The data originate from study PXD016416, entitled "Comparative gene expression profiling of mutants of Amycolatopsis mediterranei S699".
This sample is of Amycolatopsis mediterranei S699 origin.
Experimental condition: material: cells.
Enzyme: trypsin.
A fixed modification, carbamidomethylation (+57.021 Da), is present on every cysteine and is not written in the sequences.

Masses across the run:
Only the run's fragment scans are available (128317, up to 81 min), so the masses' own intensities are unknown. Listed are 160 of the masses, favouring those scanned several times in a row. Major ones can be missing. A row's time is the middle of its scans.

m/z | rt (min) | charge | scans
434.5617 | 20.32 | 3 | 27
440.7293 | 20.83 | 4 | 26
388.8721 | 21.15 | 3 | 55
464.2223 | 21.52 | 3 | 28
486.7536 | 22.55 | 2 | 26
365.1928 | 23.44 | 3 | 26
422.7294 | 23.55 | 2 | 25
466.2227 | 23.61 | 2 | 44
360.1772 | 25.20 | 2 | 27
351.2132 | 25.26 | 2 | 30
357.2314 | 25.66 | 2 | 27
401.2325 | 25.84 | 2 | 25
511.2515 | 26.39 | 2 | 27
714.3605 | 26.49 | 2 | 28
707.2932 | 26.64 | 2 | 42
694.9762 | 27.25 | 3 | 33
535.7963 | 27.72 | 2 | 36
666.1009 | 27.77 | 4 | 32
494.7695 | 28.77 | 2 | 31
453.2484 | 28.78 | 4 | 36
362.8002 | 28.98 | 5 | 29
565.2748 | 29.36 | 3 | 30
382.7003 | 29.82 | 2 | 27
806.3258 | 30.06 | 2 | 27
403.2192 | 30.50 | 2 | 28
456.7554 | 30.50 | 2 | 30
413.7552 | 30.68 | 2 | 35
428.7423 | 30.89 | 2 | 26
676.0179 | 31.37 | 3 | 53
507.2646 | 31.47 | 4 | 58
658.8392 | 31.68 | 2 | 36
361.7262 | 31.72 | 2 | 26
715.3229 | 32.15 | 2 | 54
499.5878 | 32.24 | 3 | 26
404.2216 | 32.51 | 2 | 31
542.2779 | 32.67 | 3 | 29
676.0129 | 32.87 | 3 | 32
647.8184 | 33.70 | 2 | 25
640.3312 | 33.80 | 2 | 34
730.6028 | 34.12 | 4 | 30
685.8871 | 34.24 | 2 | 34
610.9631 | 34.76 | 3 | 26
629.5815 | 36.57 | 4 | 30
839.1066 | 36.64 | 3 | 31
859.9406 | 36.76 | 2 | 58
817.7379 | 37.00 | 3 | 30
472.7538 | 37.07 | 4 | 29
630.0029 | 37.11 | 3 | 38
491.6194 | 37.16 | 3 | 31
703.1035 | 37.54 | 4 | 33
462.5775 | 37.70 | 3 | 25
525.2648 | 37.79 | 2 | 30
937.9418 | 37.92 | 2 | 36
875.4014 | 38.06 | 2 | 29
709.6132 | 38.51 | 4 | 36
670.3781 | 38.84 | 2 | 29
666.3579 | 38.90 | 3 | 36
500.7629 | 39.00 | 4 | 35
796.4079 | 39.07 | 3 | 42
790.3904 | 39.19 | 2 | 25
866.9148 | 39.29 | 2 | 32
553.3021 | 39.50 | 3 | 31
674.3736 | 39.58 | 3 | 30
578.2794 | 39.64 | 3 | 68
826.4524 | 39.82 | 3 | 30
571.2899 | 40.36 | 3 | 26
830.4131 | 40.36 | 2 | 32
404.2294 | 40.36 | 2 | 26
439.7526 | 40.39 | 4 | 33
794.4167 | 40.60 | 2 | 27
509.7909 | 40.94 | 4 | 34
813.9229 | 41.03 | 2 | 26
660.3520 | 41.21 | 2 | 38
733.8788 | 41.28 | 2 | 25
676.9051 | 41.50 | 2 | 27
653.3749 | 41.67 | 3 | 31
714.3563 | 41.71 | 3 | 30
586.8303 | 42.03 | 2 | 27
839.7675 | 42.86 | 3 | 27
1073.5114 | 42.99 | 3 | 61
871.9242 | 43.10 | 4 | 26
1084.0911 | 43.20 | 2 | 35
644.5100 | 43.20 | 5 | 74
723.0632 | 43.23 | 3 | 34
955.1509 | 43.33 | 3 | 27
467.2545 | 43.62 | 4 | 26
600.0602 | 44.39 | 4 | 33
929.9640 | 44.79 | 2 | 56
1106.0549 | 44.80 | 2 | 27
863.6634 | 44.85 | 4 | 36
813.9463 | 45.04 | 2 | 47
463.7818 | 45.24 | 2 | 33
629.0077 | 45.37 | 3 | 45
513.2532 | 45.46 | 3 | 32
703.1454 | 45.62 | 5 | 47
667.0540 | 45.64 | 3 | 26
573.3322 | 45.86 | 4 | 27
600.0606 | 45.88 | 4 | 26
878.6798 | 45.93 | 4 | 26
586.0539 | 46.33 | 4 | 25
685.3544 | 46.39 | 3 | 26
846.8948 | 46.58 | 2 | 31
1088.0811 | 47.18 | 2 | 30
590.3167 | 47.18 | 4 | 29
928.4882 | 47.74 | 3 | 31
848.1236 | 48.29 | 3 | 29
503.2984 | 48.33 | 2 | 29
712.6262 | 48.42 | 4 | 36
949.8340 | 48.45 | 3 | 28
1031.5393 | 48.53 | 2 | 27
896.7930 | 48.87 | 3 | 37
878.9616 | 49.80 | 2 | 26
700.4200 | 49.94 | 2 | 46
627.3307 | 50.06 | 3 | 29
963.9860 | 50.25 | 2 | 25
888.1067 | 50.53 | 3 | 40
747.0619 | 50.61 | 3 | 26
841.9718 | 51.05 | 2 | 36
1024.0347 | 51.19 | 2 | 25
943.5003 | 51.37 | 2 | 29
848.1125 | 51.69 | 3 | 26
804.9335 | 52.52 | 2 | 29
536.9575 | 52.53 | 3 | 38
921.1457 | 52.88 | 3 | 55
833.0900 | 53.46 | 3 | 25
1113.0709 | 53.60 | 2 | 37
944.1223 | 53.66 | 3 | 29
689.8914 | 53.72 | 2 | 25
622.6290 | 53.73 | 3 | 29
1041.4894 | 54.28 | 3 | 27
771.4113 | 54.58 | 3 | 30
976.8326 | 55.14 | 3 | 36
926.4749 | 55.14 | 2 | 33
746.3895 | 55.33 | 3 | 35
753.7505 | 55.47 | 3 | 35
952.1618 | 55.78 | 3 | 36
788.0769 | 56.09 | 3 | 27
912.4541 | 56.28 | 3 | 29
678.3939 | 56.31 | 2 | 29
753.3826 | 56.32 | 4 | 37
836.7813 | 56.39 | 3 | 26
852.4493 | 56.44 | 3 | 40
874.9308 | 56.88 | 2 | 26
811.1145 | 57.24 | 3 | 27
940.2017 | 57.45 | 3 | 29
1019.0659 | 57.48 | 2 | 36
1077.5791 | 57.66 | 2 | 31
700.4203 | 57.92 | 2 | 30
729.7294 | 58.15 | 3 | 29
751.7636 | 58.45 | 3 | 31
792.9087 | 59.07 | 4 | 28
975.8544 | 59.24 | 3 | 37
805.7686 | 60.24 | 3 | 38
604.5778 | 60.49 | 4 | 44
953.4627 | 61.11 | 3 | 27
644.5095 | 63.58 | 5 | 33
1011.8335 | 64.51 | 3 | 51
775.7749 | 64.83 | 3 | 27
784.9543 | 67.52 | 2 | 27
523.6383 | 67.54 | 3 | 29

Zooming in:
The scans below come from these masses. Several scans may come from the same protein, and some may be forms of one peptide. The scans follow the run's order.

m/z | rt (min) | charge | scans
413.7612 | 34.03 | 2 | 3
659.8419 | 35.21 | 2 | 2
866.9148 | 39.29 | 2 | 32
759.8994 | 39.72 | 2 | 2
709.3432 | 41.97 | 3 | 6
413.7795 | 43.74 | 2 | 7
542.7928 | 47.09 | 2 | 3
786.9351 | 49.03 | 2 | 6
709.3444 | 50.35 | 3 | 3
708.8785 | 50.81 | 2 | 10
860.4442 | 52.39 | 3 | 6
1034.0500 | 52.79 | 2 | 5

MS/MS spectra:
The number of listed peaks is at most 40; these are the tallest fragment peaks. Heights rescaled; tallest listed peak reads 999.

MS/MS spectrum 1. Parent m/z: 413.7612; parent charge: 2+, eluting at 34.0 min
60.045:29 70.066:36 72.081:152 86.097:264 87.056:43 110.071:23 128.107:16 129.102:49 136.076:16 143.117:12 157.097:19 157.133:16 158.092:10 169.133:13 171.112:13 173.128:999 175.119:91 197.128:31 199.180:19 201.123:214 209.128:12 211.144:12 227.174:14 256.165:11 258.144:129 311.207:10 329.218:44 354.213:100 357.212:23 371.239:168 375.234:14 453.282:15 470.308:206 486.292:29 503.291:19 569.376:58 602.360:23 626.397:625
Fragment matches: y(1) (175.119) | y(3) (371.239) | y(4) (470.308) | y(5) (569.376) | y(6) (626.397) | b(2) (201.123) | b(3) (258.144) | b(4) (357.212) | y(1)-NH3 (158.092) | y(3)-NH3 (354.213) | y(4)-NH3 (453.282) | a(1) (60.045) | a(2) (173.128) | a(4) (329.218) | int GV-CO (129.102) | int LG-CO (143.117) | int GV (157.097) | int VP-CO (169.133) | int LG (171.112) | int VP (197.128) | int GVV (256.165) | immonium P (70.066) | immonium V (72.081) | immonium L/I (86.097)
Candidates:
* SLGVVPVR	99%
Source protein: NADPH:quinone reductase and related Zn-dependent oxidoreductase (RAM_08420, A0A9R0NT63)

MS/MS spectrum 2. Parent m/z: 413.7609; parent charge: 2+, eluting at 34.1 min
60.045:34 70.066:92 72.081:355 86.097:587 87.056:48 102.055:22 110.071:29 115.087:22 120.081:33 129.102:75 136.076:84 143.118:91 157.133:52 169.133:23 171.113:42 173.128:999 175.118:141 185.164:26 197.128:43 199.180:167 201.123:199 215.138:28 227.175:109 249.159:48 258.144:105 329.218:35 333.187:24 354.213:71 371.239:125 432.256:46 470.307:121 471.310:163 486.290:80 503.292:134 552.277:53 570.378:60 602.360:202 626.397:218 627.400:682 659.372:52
The same precursor as scan 1 and at about the same time. Shared peaks include scan 1's b(2), b(3), y(1), y(3), y(4) and y(6).
Fragment matches: y(1) (175.118) | y(3) (371.239) | y(4) (470.307) | y(6) (626.397) | b(2) (201.123) | b(3) (258.144) | y(3)-NH3 (354.213) | a(1) (60.045) | a(2) (173.128) | int LG-CO (143.118) | int VP-CO (169.133) | int LG (171.113) | int VP (197.128) | immonium P (70.066) | immonium V (72.081) | immonium L/I (86.097)
Candidates:
* SLGVVPVR	99%
Source protein: NADPH:quinone reductase and related Zn-dependent oxidoreductase (RAM_08420, A0A9R0NT63)

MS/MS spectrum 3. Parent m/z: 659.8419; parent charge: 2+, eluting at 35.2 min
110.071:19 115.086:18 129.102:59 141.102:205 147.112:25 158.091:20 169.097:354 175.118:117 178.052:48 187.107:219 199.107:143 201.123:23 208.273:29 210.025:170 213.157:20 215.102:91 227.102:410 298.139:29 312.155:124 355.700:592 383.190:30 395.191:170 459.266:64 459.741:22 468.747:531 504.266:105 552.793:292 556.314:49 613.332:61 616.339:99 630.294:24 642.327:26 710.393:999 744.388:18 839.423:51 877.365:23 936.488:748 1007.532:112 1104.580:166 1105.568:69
Fragment matches: y(1) (175.118) | y(4) (459.266) | y(5) (556.314) | y(7) (710.393) | y(7)^2+ (355.700) | y(9) (936.488) | y(9)^2+ (468.747) | y(10) (1007.532) | y(10)^2+ (504.266) | y(11) (1104.580) | y(11)^2+ (552.793) | b(2) (215.102) | b(3) (312.155) | b(4) (383.190) | y(1)-NH3 (158.091) | y(9)-H2O^2+ (459.741) | a(2) (187.107) | int PA-CO (141.102) | int PA (169.097) | int PE-CO (199.107) | int PE (227.102) | int APE (298.139) | int PAPE (395.191)
Candidates:
* DVPAPEPGPGQVR	99%
Source protein: NADPH:quinone reductase and related Zn-dependent oxidoreductase (RAM_08420, A0A9R0NT63)

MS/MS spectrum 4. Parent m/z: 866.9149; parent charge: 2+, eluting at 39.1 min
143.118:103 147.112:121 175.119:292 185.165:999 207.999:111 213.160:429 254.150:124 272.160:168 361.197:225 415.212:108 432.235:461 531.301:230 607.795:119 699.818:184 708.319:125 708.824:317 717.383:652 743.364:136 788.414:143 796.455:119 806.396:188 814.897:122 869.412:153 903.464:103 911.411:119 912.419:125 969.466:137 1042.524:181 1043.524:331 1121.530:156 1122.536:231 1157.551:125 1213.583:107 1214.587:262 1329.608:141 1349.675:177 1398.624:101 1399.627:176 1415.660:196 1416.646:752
Fragment matches: no ion series assigned
Candidates: unidentified

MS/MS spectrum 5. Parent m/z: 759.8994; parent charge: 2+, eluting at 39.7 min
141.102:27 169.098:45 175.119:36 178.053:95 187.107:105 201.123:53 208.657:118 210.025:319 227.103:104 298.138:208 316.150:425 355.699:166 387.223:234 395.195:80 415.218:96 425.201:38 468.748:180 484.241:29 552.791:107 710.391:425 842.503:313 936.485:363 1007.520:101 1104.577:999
Relative to scan 3, the neutral mass is about 200.12 Da heavier. The peaks in common include scan 3's y(1), y(7), y(7)^2+, y(9), y(9)^2+, y(10), y(11) and y(11)^2+. Moved by the same mass: scan 3's b(2) to 415.218 (b(4) here).
Fragment matches: y(1) (175.119) | y(7) (710.391) | y(7)^2+ (355.699) | y(9) (936.485) | y(9)^2+ (468.748) | y(10) (1007.520) | y(11) (1104.577) | y(11)^2+ (552.791) | b(2) (201.123) | b(3) (316.150) | b(4) (415.218) | b(3)-H2O (298.138) | a(4) (387.223) | int PA-CO (141.102) | int PA (169.098) | int PE (227.103)
Candidates:
* LSDVPAPEPGPGQVR	99%
Source protein: NADPH:quinone reductase and related Zn-dependent oxidoreductase (RAM_08420, A0A9R0NT63)

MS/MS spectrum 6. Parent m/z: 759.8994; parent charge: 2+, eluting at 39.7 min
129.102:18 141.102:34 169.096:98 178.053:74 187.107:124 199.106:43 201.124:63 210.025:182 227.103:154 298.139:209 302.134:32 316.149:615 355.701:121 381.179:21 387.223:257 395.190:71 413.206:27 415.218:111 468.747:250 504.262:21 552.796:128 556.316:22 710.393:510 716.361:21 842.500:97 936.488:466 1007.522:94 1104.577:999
Same precursor as scan 5 and at about the same time. Recurring here: that scan's b(4), y(7), y(7)^2+, y(9), y(9)^2+, y(10), y(11) and y(11)^2+.
Fragment matches: y(5) (556.316) | y(7) (710.393) | y(7)^2+ (355.701) | y(9) (936.488) | y(9)^2+ (468.747) | y(10) (1007.522) | y(10)^2+ (504.262) | y(11) (1104.577) | y(11)^2+ (552.796) | b(2) (201.124) | b(3) (316.149) | b(4) (415.218) | b(3)-H2O (298.139) | a(4) (387.223) | int PA-CO (141.102) | int PA (169.096) | int PE-CO (199.106) | int PE (227.103) | int SDV (302.134) | int PAPE (395.190)
Candidates:
* LSDVPAPEPGPGQVR	99%
Source protein: NADPH:quinone reductase and related Zn-dependent oxidoreductase (RAM_08420, A0A9R0NT63)

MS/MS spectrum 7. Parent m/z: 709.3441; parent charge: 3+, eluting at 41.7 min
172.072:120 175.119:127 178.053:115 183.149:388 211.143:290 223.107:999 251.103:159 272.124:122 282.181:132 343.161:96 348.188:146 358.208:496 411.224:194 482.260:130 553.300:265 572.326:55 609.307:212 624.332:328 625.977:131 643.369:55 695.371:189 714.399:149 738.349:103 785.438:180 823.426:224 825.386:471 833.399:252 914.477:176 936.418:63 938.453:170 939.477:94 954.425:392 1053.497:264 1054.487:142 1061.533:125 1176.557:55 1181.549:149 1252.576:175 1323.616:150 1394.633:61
Fragment matches: y(4) (358.208) | y(7) (609.307) | y(8) (738.349) | y(9) (825.386) | y(10) (954.425) | y(11) (1053.497) | y(12) (1181.549) | y(13) (1252.576) | y(14) (1323.616) | y(18)^2+ (833.399) | y(20)^2+ (938.453) | y(20)^3+ (625.977) | b(2) (251.103) | y(10)-H2O (936.418) | a(2) (223.107) | int PL-CO (183.149) | int PL (211.143) | int AEA (272.124) | int PLA (282.181) | int AEAA (343.161) | int PLAE (411.224) | int PLAEA (482.260) | int PLAEAA (553.300)
Candidates:
* SYPLAEAAAAQVESEGGHPGGK	99%
Source protein: NADPH:quinone reductase and related Zn-dependent oxidoreductase (RAM_08420, A0A9R0NT63)

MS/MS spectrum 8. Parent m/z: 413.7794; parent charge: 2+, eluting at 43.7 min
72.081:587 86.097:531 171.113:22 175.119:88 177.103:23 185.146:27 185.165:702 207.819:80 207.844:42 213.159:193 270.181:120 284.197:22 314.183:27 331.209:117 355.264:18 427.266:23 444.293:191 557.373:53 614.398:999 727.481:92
Fragment matches: y(1) (175.119) | y(3) (331.209) | y(4) (444.293) | y(5) (557.373) | y(6) (614.398) | y(7) (727.481) | b(2) (213.159) | b(3) (270.181) | y(3)-NH3 (314.183) | y(4)-NH3 (427.266) | a(2) (185.165) | int LG (171.113) | int LGL (284.197) | immonium V (72.081) | immonium L/I (86.097)
Candidates:
* VLGLLGVR	99%
Source protein: NADPH:quinone reductase and related Zn-dependent oxidoreductase (RAM_08420, A0A9R0NT63)

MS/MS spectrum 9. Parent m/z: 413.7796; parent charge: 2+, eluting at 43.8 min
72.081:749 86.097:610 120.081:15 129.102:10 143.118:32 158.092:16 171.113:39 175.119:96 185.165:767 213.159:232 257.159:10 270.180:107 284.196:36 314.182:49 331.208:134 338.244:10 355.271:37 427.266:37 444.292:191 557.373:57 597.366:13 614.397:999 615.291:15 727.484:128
The same precursor as scan 8 and at about the same time. Recurring here: scan 8's b(2), b(3), y(1), y(3), y(4), y(5), y(6) and y(7).
Fragment matches: y(1) (175.119) | y(3) (331.208) | y(4) (444.292) | y(5) (557.373) | y(6) (614.397) | y(7) (727.484) | b(2) (213.159) | b(3) (270.180) | y(1)-NH3 (158.092) | y(2)-NH3 (257.159) | y(3)-NH3 (314.182) | y(4)-NH3 (427.266) | y(6)-NH3 (597.366) | a(2) (185.165) | int LG-CO (143.118) | int LG (171.113) | int LGL (284.196) | immonium V (72.081) | immonium L/I (86.097)
Candidates:
* VLGLLGVR	99%
Source protein: NADPH:quinone reductase and related Zn-dependent oxidoreductase (RAM_08420, A0A9R0NT63)

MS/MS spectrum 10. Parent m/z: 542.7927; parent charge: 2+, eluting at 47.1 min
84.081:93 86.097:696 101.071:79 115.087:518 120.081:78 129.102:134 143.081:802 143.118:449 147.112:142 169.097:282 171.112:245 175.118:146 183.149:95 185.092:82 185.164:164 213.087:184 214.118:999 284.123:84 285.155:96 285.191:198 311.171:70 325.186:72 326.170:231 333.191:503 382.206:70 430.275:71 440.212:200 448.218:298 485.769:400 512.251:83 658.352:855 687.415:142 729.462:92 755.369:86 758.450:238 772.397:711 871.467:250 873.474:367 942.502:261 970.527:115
Fragment matches: y(1) (147.112) | y(2) (333.191) | y(3) (448.218) | y(5) (658.352) | y(6) (772.397) | y(7) (871.467) | y(8) (942.502) | b(2) (143.081) | b(3) (214.118) | y(1)-H2O (129.102) | y(6)-NH3 (755.369) | a(2) (115.087) | int AV-CO (143.118) | int AV (171.112) | int AVN (285.155) | int VNP (311.171) | int NPI (325.186) | int AVNP (382.206) | int NPID (440.212) | int PIDW (512.251) | immonium K-NH3 (84.081) | immonium L/I (86.097)
Candidates:
* AAAVNPIDWK	99%
Source protein: NADPH:quinone reductase and related Zn-dependent oxidoreductase (RAM_08420, A0A9R0NT63)
Probably mixed in: IPDAGSLAAIR (2+), giving y(1) (175.118) | b(3) (326.170) | y(4) (430.275) | y(7) (687.415) | y(8) (758.450) | y(9) (873.474) | y(10) (970.527)

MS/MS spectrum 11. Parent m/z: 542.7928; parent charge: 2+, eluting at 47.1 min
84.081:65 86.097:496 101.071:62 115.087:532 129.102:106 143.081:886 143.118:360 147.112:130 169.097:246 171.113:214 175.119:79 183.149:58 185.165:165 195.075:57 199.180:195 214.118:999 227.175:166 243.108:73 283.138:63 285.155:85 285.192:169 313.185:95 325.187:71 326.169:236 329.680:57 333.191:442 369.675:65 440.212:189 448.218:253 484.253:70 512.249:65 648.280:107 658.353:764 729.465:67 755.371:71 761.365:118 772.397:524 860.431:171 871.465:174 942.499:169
Same precursor as scan 10 and at about the same time. Recurring here: scan 10's b(3), y(1), y(2), y(3), y(5), y(6), y(7) and y(8).
Fragment matches: y(1) (147.112) | y(2) (333.191) | y(3) (448.218) | y(5) (658.353) | y(5)^2+ (329.680) | y(6) (772.397) | y(7) (871.465) | y(8) (942.499) | b(2) (143.081) | b(3) (214.118) | b(4) (313.185) | y(1)-H2O (129.102) | y(6)-NH3 (755.371) | a(2) (115.087) | a(4) (285.192) | int AV-CO (143.118) | int AV (171.113) | int AVN (285.155) | int NPI (325.187) | int PID (326.169) | int NPID (440.212) | int PIDW (512.249) | immonium K-NH3 (84.081) | immonium L/I (86.097)
Candidates:
* AAAVNPIDWK	99%
Source protein: NADPH:quinone reductase and related Zn-dependent oxidoreductase (RAM_08420, A0A9R0NT63)

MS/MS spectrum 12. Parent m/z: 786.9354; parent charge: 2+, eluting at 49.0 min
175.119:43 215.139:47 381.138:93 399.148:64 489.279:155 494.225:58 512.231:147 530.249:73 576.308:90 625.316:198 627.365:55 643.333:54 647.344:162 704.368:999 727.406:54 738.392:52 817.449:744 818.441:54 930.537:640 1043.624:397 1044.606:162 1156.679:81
Fragment matches: y(1) (175.119) | y(5) (489.279) | y(6) (576.308) | y(7) (647.344) | y(8) (704.368) | y(9) (817.449) | y(10) (930.537) | y(11) (1043.624) | b(5) (530.249) | b(6) (643.333) | b(4)-H2O (399.148) | b(5)-H2O (512.231) | b(6)-H2O (625.316) | b(7)-H2O (738.392) | int TL (215.139)
Candidates:
* EGETLLLLGASGTVGR	99%
Source protein: NADPH:quinone reductase and related Zn-dependent oxidoreductase (RAM_08420, A0A9R0NT63)

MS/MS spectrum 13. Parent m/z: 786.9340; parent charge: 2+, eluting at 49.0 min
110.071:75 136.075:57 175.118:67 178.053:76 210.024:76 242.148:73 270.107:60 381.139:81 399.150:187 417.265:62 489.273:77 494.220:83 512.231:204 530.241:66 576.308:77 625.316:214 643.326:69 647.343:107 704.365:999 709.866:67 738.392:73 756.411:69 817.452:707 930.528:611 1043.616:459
Same precursor as scan 12 and at about the same time. Recurring here: scan 12's y(1), y(5), y(6), y(7), y(8), y(9), y(10) and y(11).
Fragment matches: y(1) (175.118) | y(5) (489.273) | y(6) (576.308) | y(7) (647.343) | y(8) (704.365) | y(9) (817.452) | y(10) (930.528) | y(11) (1043.616) | b(5) (530.241) | b(6) (643.326) | b(7) (756.411) | b(4)-H2O (399.150) | b(5)-H2O (512.231) | b(6)-H2O (625.316) | b(7)-H2O (738.392) | int LGA (242.148)
Candidates:
* EGETLLLLGASGTVGR	99%
Source protein: NADPH:quinone reductase and related Zn-dependent oxidoreductase (RAM_08420, A0A9R0NT63)

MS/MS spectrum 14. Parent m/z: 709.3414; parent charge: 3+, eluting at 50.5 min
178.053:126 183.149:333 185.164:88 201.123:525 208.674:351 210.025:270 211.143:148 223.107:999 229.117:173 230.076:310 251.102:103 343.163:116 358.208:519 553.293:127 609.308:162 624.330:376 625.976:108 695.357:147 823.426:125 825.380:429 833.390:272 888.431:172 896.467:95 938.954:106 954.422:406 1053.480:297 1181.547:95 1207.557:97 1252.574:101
Same precursor as scan 7, but 9 min later. The peaks in common include that scan's y(7), y(9), y(10), y(11), y(12), y(13), y(18)^2+ and y(20)^3+.
Fragment matches: y(4) (358.208) | y(7) (609.308) | y(9) (825.380) | y(10) (954.422) | y(11) (1053.480) | y(12) (1181.547) | y(13) (1252.574) | y(18)^2+ (833.390) | y(20)^3+ (625.976) | b(2) (251.102) | a(2) (223.107) | int PL-CO (183.149) | int VE-CO (201.123) | int PL (211.143) | int VE (229.117) | int PLAEAA (553.293)
Candidates:
* SYPLAEAAAAQVESEGGHPGGK	90%
Source protein: NADPH:quinone reductase and related Zn-dependent oxidoreductase (RAM_08420, A0A9R0NT63)

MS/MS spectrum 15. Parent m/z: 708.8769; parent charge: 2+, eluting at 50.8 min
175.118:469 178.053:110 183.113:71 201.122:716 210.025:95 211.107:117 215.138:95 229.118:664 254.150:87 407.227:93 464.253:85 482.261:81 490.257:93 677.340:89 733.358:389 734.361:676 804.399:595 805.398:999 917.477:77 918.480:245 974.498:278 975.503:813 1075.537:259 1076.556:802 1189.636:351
Fragment matches: y(1) (175.118) | y(4) (490.257) | y(6) (733.358) | y(7) (804.399) | y(8) (917.477) | y(9) (974.498) | y(10) (1075.537) | b(2) (229.118) | b(2)-H2O (211.107) | b(5)-H2O (482.261) | a(2) (201.122) | int LT (215.138)
Candidates:
* EVLTGIAGWVTDR	99%
Source protein: NADPH:quinone reductase and related Zn-dependent oxidoreductase (RAM_08420, A0A9R0NT63)

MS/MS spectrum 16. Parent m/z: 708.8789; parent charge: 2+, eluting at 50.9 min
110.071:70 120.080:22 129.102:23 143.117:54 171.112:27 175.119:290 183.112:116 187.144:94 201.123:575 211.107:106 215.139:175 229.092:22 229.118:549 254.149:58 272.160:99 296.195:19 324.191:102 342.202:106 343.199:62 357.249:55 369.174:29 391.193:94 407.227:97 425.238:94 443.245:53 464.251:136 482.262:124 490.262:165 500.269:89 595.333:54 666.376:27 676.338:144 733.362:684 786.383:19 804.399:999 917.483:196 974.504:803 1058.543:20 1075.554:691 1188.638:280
Same precursor as scan 15 and at about the same time. Recurring here: that scan's b(2), y(1), y(4), y(6), y(7), y(8), y(9) and y(10).
Fragment matches: y(1) (175.119) | y(3) (391.193) | y(4) (490.262) | y(5) (676.338) | y(6) (733.362) | y(7) (804.399) | y(8) (917.483) | y(9) (974.504) | y(10) (1075.554) | y(11) (1188.638) | b(2) (229.118) | b(3) (342.202) | b(4) (443.245) | b(5) (500.269) | y(7)-H2O (786.383) | b(2)-H2O (211.107) | b(3)-H2O (324.191) | b(4)-H2O (425.238) | b(5)-H2O (482.262) | b(7)-H2O (666.376) | a(2) (201.123) | int GI-CO (143.117) | int GI (171.112) | int LT-CO (187.144) | int LT (215.139) | int LTG-H2O (254.149) | int LTG (272.160) | int TGIA (343.199)
Candidates:
* EVLTGIAGWVTDR	99%
Source protein: NADPH:quinone reductase and related Zn-dependent oxidoreductase (RAM_08420, A0A9R0NT63)

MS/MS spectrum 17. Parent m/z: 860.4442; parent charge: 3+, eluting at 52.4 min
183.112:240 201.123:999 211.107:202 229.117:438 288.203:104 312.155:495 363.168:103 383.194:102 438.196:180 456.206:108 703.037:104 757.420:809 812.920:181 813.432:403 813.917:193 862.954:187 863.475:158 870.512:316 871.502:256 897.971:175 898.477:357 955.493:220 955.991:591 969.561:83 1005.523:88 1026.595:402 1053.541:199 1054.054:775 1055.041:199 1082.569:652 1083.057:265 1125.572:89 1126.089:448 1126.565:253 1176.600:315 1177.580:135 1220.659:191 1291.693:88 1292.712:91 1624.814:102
Fragment matches: y(2) (288.203) | y(7) (757.420) | y(8) (870.512) | y(9) (969.561) | y(10) (1026.595) | y(12) (1220.659) | y(13) (1291.693) | y(16) (1624.814) | y(16)^2+ (812.920) | y(18)^2+ (897.971) | y(19)^2+ (955.493) | y(21)^2+ (1053.541) | y(23)^2+ (1125.572) | b(2) (229.117) | b(2)-H2O (211.107) | b(3)-H2O (312.155) | b(5)-H2O (456.206) | a(2) (201.123) | y(18)^2+ iso1 (898.477)
Candidates:
* EVTSGPVDAVFDAAGHGVLPGSVELR	99%
Source protein: NADPH:quinone reductase and related Zn-dependent oxidoreductase (RAM_08420, A0A9R0NT63)

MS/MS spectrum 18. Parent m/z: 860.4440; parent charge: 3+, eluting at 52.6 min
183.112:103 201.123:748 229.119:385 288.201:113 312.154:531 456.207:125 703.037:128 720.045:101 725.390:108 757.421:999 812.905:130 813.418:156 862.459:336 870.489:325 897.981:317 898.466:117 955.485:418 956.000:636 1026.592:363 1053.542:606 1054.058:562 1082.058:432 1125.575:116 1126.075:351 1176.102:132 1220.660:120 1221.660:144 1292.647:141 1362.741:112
The same precursor as scan 17 and at about the same time. The peaks in common include that scan's b(2), y(2), y(7), y(10), y(12), y(18)^2+, y(21)^2+ and y(23)^2+.
Fragment matches: y(2) (288.201) | y(7) (757.421) | y(8) (870.489) | y(10) (1026.592) | y(12) (1220.660) | y(14) (1362.741) | y(17)^2+ (862.459) | y(18)^2+ (897.981) | y(21)^2+ (1053.542) | y(23)^2+ (1125.575) | y(24)^2+ (1176.102) | b(2) (229.119) | b(10) (955.485) | b(23)^2+ (1082.058) | b(3)-H2O (312.154) | b(5)-H2O (456.207) | a(2) (201.123) | y(12) iso1 (1221.660)
Candidates:
* EVTSGPVDAVFDAAGHGVLPGSVELR	99%
Source protein: NADPH:quinone reductase and related Zn-dependent oxidoreductase (RAM_08420, A0A9R0NT63)

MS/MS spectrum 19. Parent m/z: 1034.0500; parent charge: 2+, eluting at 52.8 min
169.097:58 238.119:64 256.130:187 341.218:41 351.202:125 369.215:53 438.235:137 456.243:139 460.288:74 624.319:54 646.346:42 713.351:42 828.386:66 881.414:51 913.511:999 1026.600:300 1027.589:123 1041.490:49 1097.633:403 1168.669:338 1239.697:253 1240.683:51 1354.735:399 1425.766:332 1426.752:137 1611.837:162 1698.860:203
Fragment matches: y(4) (460.288) | y(6) (646.346) | y(9) (913.511) | y(10) (1026.600) | y(11) (1097.633) | y(12) (1168.669) | y(13) (1239.697) | y(14) (1354.735) | y(15) (1425.766) | y(16) (1611.837) | y(17) (1698.860) | b(2) (169.097) | b(3) (256.130) | b(4) (369.215) | b(5) (456.243) | b(7) (713.351) | b(8) (828.386) | b(11) (1041.490) | b(3)-H2O (238.119) | b(4)-H2O (351.202) | b(5)-H2O (438.235) | b(6)-H2O (624.319) | b(9)-H2O (881.414) | a(4) (341.218)
Candidates:
* PASLSWADAAALPVAGETALR	99%
Source protein: NADPH:quinone reductase and related Zn-dependent oxidoreductase (RAM_08420, A0A9R0NT63)

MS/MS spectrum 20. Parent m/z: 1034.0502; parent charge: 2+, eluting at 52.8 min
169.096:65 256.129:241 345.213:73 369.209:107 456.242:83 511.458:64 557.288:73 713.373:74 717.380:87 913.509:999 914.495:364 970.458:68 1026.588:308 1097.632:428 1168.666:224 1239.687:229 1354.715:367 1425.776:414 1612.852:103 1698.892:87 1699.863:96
The same precursor as scan 19 and at about the same time. Shared peaks include scan 19's y(9), y(10), y(11), y(12), y(13), y(14), y(15) and y(17).
Fragment matches: y(7) (717.380) | y(9) (913.509) | y(10) (1026.588) | y(11) (1097.632) | y(12) (1168.666) | y(13) (1239.687) | y(14) (1354.715) | y(15) (1425.776) | y(17) (1698.892) | b(2) (169.096) | b(3) (256.129) | b(4) (369.209) | b(5) (456.242) | b(7) (713.373) | b(10) (970.458)
Candidates:
* PASLSWADAAALPVAGETALR	99%
Source protein: NADPH:quinone reductase and related Zn-dependent oxidoreductase (RAM_08420, A0A9R0NT63)

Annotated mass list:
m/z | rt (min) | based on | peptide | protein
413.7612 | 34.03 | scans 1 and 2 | SLGVVPVR | NADPH:quinone reductase and related Zn-dependent oxidoreductase (A0A9R0NT63)
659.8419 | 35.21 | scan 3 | DVPAPEPGPGQVR | NADPH:quinone reductase and related Zn-dependent oxidoreductase (A0A9R0NT63)
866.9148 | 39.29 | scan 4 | unknown | -
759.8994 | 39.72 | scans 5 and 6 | LSDVPAPEPGPGQVR | NADPH:quinone reductase and related Zn-dependent oxidoreductase (A0A9R0NT63)
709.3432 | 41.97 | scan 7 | SYPLAEAAAAQVESEGGHPGGK | NADPH:quinone reductase and related Zn-dependent oxidoreductase (A0A9R0NT63)
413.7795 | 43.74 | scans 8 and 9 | VLGLLGVR | NADPH:quinone reductase and related Zn-dependent oxidoreductase (A0A9R0NT63)
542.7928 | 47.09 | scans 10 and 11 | AAAVNPIDWK | NADPH:quinone reductase and related Zn-dependent oxidoreductase (A0A9R0NT63)
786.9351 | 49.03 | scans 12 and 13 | EGETLLLLGASGTVGR | NADPH:quinone reductase and related Zn-dependent oxidoreductase (A0A9R0NT63)
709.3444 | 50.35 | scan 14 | SYPLAEAAAAQVESEGGHPGGK | NADPH:quinone reductase and related Zn-dependent oxidoreductase (A0A9R0NT63)
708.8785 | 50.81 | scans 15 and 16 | EVLTGIAGWVTDR | NADPH:quinone reductase and related Zn-dependent oxidoreductase (A0A9R0NT63)
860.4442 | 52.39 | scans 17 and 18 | EVTSGPVDAVFDAAGHGVLPGSVELR | NADPH:quinone reductase and related Zn-dependent oxidoreductase (A0A9R0NT63)
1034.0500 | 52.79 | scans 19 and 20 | PASLSWADAAALPVAGETALR | NADPH:quinone reductase and related Zn-dependent oxidoreductase (A0A9R0NT63)

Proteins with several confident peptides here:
- Scans 1, 2, 3, 5, 6, 7, 8, 9, 10, 11, 12, 13, 14, 15, 16, 17, 18, 19 and 20: 10 peptides of NADPH:quinone reductase and related Zn-dependent oxidoreductase (RAM_08420, A0A9R0NT63). These scans cover residues 17-31, 36-45, 108-152, 179-186, 197-222, 252-264 and 273-294 of its 300 residues.